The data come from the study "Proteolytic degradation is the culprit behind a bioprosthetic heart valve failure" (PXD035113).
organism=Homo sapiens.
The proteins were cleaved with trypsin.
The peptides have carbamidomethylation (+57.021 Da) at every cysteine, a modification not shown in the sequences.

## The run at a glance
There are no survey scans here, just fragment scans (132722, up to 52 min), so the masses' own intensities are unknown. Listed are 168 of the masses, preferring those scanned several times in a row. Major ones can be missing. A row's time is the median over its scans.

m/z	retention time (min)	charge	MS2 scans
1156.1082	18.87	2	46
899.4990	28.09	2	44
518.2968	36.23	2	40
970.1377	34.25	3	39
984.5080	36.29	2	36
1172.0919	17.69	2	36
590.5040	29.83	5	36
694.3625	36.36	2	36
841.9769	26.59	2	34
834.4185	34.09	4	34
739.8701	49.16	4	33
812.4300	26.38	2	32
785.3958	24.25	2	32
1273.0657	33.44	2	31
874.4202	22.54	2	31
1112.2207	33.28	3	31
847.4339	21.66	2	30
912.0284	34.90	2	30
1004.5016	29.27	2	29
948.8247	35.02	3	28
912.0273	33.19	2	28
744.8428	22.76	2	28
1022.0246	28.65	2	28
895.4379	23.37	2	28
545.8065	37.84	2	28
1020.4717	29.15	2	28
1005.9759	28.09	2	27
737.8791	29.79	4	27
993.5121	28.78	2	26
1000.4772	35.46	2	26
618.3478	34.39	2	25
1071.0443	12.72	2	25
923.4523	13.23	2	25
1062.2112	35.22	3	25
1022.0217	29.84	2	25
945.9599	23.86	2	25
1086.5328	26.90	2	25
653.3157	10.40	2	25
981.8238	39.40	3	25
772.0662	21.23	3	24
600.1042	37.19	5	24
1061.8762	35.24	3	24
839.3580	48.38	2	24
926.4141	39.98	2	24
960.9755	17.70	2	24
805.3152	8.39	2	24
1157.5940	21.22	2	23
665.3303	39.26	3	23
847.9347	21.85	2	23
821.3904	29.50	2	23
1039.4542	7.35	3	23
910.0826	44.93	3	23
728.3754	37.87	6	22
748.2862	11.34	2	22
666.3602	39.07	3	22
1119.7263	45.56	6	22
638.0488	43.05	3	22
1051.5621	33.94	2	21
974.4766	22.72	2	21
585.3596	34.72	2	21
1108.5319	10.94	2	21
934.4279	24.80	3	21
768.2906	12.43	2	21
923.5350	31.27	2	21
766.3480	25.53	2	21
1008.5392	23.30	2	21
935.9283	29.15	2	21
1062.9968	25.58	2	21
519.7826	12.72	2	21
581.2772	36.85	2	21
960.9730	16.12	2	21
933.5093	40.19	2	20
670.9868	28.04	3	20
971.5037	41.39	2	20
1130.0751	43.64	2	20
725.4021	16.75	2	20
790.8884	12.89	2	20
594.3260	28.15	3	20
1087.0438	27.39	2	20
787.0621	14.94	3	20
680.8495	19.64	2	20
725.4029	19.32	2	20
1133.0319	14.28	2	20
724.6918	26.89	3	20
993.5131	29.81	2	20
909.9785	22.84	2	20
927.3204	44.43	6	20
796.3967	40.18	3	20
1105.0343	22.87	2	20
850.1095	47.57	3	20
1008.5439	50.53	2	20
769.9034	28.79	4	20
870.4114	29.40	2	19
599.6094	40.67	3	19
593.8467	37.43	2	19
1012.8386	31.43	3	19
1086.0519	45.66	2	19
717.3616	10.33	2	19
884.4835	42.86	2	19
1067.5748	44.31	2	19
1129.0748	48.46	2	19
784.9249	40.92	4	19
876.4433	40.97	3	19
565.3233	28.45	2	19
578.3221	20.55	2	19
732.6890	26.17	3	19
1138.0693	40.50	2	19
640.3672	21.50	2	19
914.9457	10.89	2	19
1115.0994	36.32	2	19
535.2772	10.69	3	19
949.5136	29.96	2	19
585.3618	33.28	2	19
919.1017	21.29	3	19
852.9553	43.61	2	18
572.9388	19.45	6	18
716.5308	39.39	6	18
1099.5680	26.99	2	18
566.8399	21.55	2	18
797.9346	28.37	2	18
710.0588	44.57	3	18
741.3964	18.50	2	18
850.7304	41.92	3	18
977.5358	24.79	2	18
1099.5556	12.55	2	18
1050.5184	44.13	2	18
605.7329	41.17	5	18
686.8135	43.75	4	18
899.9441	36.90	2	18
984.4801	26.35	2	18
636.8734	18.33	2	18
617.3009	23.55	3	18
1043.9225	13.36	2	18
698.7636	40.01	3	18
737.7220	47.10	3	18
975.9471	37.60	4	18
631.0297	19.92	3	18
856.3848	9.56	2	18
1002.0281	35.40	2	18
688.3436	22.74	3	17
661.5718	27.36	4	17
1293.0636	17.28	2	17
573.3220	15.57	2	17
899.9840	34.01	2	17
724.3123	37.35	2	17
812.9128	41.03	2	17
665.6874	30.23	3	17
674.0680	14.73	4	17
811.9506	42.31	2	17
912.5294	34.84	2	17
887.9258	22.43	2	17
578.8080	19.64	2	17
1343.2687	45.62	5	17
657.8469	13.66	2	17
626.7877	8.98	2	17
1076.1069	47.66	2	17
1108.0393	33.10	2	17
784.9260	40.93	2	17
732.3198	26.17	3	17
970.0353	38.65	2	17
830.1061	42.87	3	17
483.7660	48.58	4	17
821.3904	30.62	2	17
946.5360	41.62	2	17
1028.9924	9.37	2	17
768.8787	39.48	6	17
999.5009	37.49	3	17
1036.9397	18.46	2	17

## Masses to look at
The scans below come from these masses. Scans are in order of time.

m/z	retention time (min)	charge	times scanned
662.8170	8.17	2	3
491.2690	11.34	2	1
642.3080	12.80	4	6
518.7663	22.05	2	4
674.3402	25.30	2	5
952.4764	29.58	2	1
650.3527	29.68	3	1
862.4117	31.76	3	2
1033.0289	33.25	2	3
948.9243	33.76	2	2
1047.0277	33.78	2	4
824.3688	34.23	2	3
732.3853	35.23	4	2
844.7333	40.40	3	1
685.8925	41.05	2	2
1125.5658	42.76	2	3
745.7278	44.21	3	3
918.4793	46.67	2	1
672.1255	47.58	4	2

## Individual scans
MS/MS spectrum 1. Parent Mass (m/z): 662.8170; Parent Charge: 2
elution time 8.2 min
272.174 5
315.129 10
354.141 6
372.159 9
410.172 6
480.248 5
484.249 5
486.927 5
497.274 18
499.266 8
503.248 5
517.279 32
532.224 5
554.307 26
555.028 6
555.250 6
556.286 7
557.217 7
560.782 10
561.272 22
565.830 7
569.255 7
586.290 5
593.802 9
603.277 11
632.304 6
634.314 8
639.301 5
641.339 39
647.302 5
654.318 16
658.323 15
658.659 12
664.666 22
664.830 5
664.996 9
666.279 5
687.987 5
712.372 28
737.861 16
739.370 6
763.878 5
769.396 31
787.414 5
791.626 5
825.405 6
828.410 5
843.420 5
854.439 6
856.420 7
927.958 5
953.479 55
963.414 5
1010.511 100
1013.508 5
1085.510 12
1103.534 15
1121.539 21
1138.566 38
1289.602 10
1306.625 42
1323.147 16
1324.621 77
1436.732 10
First choice: GEQGPSGASGPAGPR
Probability: 0.99
Other possibilities: -
Annotation: 272.174 y2; 497.274 y5; 554.307 y6; 641.339 y7; 712.372 y8; 769.396 y9; 856.420 y10; 953.479 y11; 1010.511 y12; 1138.566 y13; 634.314 y14++; 315.129 b3; 480.248 y5-NH3; 1121.539 y13-NH3; 560.782 y13-H2O++; 561.272 y13-NH3++; 354.141 b4-H2O; 666.279 b8-H2O; 1324.621 precursor

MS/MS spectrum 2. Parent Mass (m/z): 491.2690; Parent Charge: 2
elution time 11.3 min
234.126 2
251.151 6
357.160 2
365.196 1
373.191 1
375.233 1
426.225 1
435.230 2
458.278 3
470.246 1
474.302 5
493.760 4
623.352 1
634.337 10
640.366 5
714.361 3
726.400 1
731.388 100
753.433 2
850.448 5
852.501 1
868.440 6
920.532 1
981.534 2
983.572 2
First choice: LHPCVISR
Probability: 0.99
Other possibilities: -
Annotation: 375.233 y3; 474.302 y4; 634.337 y5; 731.388 y6; 868.440 y7; 251.151 b2; 714.361 y6-NH3; 850.448 y7-H2O; 981.534 precursor; 357.160 internal PCV; 373.191 internal CVI; 470.246 internal PCVI

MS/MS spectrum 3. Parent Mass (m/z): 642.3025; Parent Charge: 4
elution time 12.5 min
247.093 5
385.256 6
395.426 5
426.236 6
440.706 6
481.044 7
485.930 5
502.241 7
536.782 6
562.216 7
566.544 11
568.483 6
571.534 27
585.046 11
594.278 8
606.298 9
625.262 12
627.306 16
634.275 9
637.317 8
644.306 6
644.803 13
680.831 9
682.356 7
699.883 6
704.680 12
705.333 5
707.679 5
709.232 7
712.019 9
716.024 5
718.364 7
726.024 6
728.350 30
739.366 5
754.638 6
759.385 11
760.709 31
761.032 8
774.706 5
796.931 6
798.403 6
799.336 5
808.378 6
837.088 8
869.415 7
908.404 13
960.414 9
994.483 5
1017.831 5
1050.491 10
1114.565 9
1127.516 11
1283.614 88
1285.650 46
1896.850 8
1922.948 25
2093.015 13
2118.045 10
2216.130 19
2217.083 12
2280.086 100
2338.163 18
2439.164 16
First choice: unidentified

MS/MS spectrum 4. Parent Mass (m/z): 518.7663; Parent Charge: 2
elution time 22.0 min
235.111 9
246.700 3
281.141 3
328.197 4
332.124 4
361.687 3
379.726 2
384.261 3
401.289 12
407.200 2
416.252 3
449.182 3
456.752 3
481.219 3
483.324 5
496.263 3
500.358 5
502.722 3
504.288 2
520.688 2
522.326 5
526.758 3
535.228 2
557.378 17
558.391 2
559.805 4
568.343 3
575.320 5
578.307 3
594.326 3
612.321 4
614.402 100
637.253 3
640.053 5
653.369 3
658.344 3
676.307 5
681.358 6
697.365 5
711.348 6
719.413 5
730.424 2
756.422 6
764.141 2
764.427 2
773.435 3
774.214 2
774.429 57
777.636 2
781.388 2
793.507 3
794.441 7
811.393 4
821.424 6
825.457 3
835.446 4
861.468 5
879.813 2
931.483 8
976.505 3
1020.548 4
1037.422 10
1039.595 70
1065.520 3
First choice: DFCGGVIIR
Probability: 0.99
Other possibilities: -
Annotation: 401.289 y3; 500.358 y4; 557.378 y5; 614.402 y6; 774.429 y7; 384.261 y3-NH3; 235.111 a2

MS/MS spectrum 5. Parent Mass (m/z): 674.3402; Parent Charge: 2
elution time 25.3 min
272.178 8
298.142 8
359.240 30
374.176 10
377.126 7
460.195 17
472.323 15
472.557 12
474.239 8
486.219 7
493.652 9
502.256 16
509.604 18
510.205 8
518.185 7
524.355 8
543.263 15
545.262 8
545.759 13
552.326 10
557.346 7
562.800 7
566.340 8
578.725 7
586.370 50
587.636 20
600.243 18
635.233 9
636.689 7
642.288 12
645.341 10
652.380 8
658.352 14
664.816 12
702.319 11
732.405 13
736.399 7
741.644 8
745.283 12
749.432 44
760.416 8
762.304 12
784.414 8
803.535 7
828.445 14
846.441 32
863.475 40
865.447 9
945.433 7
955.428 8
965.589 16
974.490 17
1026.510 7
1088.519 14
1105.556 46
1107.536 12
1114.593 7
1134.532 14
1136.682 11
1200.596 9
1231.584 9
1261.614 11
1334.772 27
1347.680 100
First choice: EIME[-18.0106]NYNIALR
Probability: 0.90
Other possibilities: -
Annotation: 359.240 y3; 472.323 y4; 586.370 y5; 749.432 y6; 863.475 y7; 974.490 y8; 1105.556 y9; 374.176 b3; 762.304 b6; 732.405 y6-NH3; 846.441 y7-NH3; 1088.519 y9-NH3; 745.283 b6-NH3; 1347.680 precursor

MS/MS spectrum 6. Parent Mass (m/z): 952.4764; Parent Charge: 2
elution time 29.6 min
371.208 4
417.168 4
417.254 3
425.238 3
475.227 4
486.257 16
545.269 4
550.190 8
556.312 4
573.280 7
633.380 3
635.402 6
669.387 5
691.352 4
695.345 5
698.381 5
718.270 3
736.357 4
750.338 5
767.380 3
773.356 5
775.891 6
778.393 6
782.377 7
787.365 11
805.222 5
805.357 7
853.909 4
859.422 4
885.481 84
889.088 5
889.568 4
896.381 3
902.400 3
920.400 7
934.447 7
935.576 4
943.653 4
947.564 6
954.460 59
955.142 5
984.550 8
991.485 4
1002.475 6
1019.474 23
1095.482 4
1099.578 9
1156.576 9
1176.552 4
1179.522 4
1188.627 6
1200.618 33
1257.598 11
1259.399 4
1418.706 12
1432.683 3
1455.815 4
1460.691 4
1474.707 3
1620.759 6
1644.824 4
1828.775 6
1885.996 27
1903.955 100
First choice: GLLSDSMTDVPVDTGVAAR
Probability: 0.90
Other possibilities: -
Annotation: 885.481 y9; 984.550 y10; 1099.578 y11; 1200.618 y12; 1418.706 y14; 1620.759 y16; 486.257 b5; 920.400 b9; 1019.474 b10; 787.365 b8-H2O; 902.400 b9-H2O; 991.485 a10; 1903.955 precursor

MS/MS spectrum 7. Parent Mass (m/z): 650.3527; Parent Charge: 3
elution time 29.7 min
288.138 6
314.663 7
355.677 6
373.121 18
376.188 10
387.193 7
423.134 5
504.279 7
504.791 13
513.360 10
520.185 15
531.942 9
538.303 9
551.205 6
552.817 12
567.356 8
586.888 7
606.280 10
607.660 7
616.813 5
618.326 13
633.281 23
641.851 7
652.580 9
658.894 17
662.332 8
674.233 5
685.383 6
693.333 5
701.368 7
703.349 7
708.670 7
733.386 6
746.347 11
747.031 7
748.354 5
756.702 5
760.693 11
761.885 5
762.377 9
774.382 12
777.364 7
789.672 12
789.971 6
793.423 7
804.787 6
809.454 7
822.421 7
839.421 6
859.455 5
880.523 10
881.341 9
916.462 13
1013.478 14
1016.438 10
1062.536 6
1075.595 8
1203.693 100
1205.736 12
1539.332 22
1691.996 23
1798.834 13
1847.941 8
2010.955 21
First choice: PCDFLIPVQTQHPIRK
Probability: 0.80
Other possibilities: -
Annotation: 513.360 y4; 1203.693 y10; 658.894 y11++; 373.121 b3; 520.185 b4; 633.281 b5; 746.347 b6; 376.188 internal DFL; 423.134 internal CDF

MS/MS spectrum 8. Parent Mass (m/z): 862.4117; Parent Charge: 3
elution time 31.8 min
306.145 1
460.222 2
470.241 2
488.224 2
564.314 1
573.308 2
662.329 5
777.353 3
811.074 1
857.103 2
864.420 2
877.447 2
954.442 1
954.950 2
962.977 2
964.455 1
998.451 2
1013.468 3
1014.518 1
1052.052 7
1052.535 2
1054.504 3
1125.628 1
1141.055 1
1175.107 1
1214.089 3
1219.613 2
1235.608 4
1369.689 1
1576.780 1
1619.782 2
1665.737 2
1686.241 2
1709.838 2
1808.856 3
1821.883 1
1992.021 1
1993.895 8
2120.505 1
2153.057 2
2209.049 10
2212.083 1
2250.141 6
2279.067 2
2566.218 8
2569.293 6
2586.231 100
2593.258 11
First choice: [+43.0058]-GAFASLSELHCDKLHVDPENFR
Probability: 0.30
Other possibilities: -
Annotation: 662.329 y5; 777.353 y6; 1013.468 y8; 1369.689 y11; 954.950 y15++; 998.451 y16++; 1709.838 b15; 1808.856 b16

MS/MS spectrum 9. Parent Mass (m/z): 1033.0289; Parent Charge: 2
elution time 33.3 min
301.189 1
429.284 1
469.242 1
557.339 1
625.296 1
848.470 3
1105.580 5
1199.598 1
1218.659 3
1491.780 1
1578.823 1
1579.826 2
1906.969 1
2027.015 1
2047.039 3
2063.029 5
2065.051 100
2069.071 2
First choice: ASQSISSWLAWYQQKPGK
Probability: 0.90
Other possibilities: -
Annotation: 301.189 y3; 429.284 y4; 557.339 y5; 848.470 y7; 1105.580 y9; 1218.659 y10; 1491.780 y12; 1578.823 y13; 1906.969 y16; 469.242 b5-H2O; 1199.598 b11-H2O; 2065.051 precursor; 1579.826 y13 isotope

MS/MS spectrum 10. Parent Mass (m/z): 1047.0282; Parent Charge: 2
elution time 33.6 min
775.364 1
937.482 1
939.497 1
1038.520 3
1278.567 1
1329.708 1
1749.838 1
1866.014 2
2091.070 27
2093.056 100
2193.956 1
First choice: no confident match

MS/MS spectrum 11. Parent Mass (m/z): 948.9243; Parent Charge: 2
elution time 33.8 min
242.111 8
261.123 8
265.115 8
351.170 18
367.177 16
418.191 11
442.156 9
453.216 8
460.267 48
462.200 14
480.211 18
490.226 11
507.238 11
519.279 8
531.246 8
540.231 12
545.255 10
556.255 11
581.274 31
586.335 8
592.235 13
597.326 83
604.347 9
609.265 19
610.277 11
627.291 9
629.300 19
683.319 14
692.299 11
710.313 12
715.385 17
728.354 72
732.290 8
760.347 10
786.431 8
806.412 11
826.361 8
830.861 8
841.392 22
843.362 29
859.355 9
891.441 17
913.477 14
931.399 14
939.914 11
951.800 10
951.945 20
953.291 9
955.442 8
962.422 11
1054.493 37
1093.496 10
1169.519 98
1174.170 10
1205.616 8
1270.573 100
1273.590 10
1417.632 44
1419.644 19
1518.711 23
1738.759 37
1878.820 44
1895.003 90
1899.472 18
First choice: ASGYTFTS[+27.9949]YYMHWVR
Probability: 0.90
Other possibilities: -
Annotation: 460.267 y3; 597.326 y4; 728.354 y5; 891.441 y6; 1054.493 y7; 1169.519 y8; 1270.573 y9; 1417.632 y10; 1518.711 y11; 841.392 y12++; 1738.759 y13; 480.211 b5; 843.362 b8; 462.200 b5-H2O; 609.265 b6-H2O; 710.313 b7-H2O; 939.914 precursor-H2O++

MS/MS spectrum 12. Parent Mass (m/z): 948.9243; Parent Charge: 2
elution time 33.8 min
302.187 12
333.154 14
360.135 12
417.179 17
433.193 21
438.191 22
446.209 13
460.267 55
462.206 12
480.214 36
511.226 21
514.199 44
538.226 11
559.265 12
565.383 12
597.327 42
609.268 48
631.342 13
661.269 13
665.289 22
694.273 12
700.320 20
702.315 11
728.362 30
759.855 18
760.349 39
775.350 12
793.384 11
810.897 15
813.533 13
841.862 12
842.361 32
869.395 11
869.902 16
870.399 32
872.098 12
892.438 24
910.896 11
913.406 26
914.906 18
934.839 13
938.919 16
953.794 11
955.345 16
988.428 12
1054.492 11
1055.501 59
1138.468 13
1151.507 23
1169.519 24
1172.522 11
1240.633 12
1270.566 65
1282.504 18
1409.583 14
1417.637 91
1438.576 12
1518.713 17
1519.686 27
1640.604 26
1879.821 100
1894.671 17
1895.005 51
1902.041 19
Same precursor as scan 11 and at about the same time. Recurring here: scan 11's b5, y3, y4, y5, y7, y8, y9 and y10.
First choice: ASGYTFTS[+27.9949]YYMHWVR
Probability: 0.90
Other possibilities: -
Annotation: 460.267 y3; 597.327 y4; 728.362 y5; 1054.492 y7; 1169.519 y8; 1270.566 y9; 1417.637 y10; 759.855 y11++; 869.902 y13++; 913.406 y14++; 480.214 b5; 1151.507 y8-H2O; 700.320 y10-H2O++; 462.206 b5-H2O; 609.268 b6-H2O; 1282.504 b11-H2O; 870.399 y13++ isotope

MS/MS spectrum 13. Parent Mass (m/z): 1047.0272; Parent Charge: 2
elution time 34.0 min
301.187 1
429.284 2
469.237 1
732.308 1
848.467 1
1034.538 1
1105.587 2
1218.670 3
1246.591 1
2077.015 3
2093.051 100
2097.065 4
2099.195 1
First choice: ASQSIS[+27.9949]SWLAWYQQKPGK
Probability: 0.15
Other possibilities: ASQSISS[+27.9949]WLAWYQQKPGK 0.15; AS[+27.9949]QSISSWLAWYQQKPGK 0.05; ASQS[+27.9949]ISSWLAWYQQKPGK 0.05
Annotation, taking the likeliest candidate: 301.187 y3; 429.284 y4; 848.467 y7; 1034.538 y8; 1105.587 y9; 1218.670 y10; 469.237 b5-H2O; 2093.051 precursor

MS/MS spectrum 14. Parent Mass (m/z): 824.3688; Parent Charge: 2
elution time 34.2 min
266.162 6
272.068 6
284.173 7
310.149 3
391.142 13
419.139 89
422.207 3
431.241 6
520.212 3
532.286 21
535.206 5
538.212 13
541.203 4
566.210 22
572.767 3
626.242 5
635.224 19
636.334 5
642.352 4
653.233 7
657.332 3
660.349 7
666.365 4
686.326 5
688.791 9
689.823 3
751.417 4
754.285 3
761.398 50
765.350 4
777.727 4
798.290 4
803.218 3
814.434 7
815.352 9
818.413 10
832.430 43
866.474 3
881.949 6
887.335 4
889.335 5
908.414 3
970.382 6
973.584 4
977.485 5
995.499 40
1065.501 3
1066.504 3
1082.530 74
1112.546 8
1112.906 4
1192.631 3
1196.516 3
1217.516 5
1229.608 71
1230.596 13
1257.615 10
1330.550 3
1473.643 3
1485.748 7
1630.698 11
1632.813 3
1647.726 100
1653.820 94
First choice: CQ[-17.0265]FFSYATQTFHK
Probability: 0.75
Other possibilities: -
Annotation: 284.173 y2; 431.241 y3; 532.286 y4; 660.349 y5; 761.398 y6; 832.430 y7; 995.499 y8; 1082.530 y9; 1229.608 y10; 272.068 b2; 419.139 b3; 566.210 b4; 653.233 b5; 887.335 b7; 1217.516 b10; 266.162 y2-H2O; 814.434 y7-H2O; 977.485 y8-H2O; 1065.501 y9-NH3; 635.224 b5-H2O; 798.290 b6-H2O; 970.382 b8-H2O; 391.142 a3; 538.212 a4; 815.352 precursor-H2O++; 1647.726 precursor; 1066.504 y9-NH3 isotope

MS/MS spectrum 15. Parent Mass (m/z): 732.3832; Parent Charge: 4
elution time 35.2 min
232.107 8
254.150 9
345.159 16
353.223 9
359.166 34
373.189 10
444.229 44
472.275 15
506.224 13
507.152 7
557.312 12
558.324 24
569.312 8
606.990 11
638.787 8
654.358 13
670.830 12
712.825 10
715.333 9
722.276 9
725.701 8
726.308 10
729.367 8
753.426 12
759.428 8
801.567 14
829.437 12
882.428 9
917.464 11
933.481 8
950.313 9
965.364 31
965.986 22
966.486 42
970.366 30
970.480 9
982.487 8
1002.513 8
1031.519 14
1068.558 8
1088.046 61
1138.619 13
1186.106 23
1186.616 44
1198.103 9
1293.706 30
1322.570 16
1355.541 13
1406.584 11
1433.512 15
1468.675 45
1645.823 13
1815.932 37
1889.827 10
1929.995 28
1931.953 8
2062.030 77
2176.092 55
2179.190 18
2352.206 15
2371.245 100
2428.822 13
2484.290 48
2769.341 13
First choice: not identified

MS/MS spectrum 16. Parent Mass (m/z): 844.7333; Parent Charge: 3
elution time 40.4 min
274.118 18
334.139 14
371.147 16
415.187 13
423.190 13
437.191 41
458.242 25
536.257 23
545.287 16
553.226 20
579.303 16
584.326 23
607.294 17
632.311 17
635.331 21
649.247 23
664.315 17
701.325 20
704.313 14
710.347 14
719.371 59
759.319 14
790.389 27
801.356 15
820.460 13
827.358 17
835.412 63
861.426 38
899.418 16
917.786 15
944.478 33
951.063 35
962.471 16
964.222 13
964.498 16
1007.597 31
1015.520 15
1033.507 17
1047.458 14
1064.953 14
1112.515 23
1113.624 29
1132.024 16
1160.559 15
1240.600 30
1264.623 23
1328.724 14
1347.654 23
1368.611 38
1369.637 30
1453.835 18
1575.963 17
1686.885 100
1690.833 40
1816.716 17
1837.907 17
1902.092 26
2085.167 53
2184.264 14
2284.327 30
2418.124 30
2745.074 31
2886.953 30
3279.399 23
First choice: LCYVALDFEQEMATAASSSS[-18.0106]LEK
Probability: 0.30
Other possibilities: LCYVALDFEQEMATAASSS[-18.0106]SLEK 0.30; LCYVALDFEQEMATAASSSSLE[-18.0106]K 0.25
Annotation, taking the likeliest candidate: 545.287 y5; 719.371 y7; 790.389 y8; 861.426 y9; 962.471 y10; 1033.507 y11; 274.118 b2; 437.191 b3; 536.257 b4; 607.294 b5; 835.412 b7; 1368.611 b11; 944.478 y10-H2O; 1015.520 y11-H2O

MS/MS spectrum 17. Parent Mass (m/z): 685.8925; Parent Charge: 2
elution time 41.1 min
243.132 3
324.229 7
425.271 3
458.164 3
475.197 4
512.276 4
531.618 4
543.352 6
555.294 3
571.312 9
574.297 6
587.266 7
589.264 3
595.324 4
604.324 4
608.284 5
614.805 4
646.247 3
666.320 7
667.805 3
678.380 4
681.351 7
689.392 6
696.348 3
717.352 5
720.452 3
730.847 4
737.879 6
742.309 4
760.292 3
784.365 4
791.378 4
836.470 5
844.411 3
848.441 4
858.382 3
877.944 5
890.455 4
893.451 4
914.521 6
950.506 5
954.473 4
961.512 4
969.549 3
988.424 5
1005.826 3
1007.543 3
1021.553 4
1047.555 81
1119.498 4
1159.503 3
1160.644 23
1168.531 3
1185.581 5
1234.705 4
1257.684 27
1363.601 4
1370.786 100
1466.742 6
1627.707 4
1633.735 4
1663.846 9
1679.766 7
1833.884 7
First choice: LPLPNFSSLNLR
Probability: 0.99
Other possibilities: -
Annotation: 689.392 y6; 836.470 y7; 950.506 y8; 1047.555 y9; 1160.644 y10; 1257.684 y11; 324.229 b3; 969.549 b9; 1370.786 precursor

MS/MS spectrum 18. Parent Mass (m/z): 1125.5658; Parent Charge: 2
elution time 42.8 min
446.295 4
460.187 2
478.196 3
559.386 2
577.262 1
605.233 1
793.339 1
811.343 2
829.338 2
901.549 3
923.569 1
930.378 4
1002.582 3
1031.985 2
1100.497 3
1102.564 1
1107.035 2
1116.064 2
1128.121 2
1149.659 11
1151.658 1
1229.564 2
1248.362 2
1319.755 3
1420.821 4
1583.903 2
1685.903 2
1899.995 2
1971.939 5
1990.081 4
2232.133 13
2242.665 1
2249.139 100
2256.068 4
First choice: STAAM[+15.9949]STYTGIFTDQVLSVLK at M+1
Probability: 0.90
Other possibilities: -
Annotation: 446.295 y4; 559.386 y5; 901.549 y8; 1002.582 y9; 1149.659 y10; 1319.755 y12; 1420.821 y13; 478.196 b5; 829.338 b8; 930.378 b9; 1100.497 b11; 460.187 b5-H2O; 811.343 b8-H2O; 1229.564 b12-H2O; 1971.939 b19-H2O; 1116.064 precursor-H2O++; 2249.139 precursor

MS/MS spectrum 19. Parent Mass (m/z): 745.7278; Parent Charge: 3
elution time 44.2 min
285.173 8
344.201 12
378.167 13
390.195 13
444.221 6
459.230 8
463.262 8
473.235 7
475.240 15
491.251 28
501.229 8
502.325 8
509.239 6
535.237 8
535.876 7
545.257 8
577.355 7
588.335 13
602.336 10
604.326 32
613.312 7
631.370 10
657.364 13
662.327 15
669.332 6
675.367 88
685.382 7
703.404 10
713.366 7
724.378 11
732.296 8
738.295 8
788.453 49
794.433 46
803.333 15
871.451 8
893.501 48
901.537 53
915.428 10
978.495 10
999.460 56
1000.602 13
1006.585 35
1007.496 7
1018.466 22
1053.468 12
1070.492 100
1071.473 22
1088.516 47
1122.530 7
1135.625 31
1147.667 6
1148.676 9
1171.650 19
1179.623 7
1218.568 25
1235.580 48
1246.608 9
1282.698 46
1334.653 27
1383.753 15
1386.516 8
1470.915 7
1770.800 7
First choice: NNEKDMALTAFVLISLQEAK
Probability: 0.90
Other possibilities: -
Annotation: 588.335 y5; 675.367 y6; 788.453 y7; 901.537 y8; 1000.602 y9; 1147.667 y10; 732.296 b6; 803.333 b7; 509.239 b9++; 1088.516 b10; 1235.580 b11; 1334.653 b12; 724.378 b13++; 657.364 y6-H2O; 999.460 b9-H2O; 1070.492 b10-H2O; 1071.473 b10-NH3; 1218.568 b11-NH3; 1148.676 y10 isotope

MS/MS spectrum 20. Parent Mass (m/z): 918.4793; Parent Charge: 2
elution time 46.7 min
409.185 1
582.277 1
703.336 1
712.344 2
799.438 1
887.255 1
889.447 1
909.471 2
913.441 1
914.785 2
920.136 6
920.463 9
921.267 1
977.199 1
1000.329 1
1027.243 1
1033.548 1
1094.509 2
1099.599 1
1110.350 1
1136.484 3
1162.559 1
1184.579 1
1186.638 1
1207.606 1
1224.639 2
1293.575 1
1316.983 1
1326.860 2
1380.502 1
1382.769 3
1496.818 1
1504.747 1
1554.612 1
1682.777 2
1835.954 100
First choice: PGGQNPVSYVYLEVVSK
Probability: 0.85
Other possibilities: -
Annotation: 1099.599 y9; 1186.638 y10; 1382.769 y12; 1496.818 y13; 1162.559 b11; 909.471 precursor-H2O++; 1835.954 precursor

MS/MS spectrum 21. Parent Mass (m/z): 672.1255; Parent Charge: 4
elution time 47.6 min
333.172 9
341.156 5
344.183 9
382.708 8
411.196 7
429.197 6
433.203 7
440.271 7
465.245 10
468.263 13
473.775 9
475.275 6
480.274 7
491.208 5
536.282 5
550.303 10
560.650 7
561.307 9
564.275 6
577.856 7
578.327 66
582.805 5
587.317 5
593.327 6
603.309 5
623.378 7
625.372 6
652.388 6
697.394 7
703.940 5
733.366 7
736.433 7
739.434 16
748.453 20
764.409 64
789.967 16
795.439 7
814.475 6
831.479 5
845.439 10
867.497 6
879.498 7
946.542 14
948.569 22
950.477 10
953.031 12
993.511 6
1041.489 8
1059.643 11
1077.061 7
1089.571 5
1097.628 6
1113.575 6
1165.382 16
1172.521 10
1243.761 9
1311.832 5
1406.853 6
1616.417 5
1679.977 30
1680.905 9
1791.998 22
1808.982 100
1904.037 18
First choice: PQAPALWIETTAYALLHLLLHEGK
Probability: 0.90
Other possibilities: -
Annotation: 333.172 y3; 946.542 y8; 473.775 y8++; 1059.643 y9; 1243.761 y11; 739.434 y13++; 789.967 y14++; 1679.977 y15; 560.650 y15+++; 1808.982 y16; 465.245 b5; 578.327 b6; 764.409 b7; 577.856 y10-H2O++; 831.479 y15-H2O++; 1791.998 y16-NH3; 1904.037 y17-H2O; 953.031 y17-NH3++; 561.307 b6-NH3; 1089.571 b10-H2O; 344.183 internal IET; 468.263 internal PALW

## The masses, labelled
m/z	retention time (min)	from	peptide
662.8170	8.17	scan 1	GEQGPSGASGPAGPR
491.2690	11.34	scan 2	LHPCVISR
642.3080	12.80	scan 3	unlabelled
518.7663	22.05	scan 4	DFCGGVIIR
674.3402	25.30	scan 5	EIME[-18.0106]NYNIALR
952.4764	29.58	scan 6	GLLSDSMTDVPVDTGVAAR
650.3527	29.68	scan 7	PCDFLIPVQTQHPIRK (uncertain)
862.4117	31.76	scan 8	[+43.0058]-GAFASLSELHCDKLHVDPENFR (only a guess)
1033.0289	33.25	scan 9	ASQSISSWLAWYQQKPGK
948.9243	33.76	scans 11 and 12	ASGYTFTS[+27.9949]YYMHWVR
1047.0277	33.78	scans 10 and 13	ASQSIS[+27.9949]SWLAWYQQKPGK (only a guess)
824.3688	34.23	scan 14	CQ[-17.0265]FFSYATQTFHK (uncertain)
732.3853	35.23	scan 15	unlabelled
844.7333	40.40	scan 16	LCYVALDFEQEMATAASSSS[-18.0106]LEK (site uncertain)
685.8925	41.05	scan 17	LPLPNFSSLNLR
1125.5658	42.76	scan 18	STAAM[+15.9949]STYTGIFTDQVLSVLK at M+1
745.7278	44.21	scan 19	NNEKDMALTAFVLISLQEAK
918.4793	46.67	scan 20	PGGQNPVSYVYLEVVSK
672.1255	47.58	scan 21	PQAPALWIETTAYALLHLLLHEGK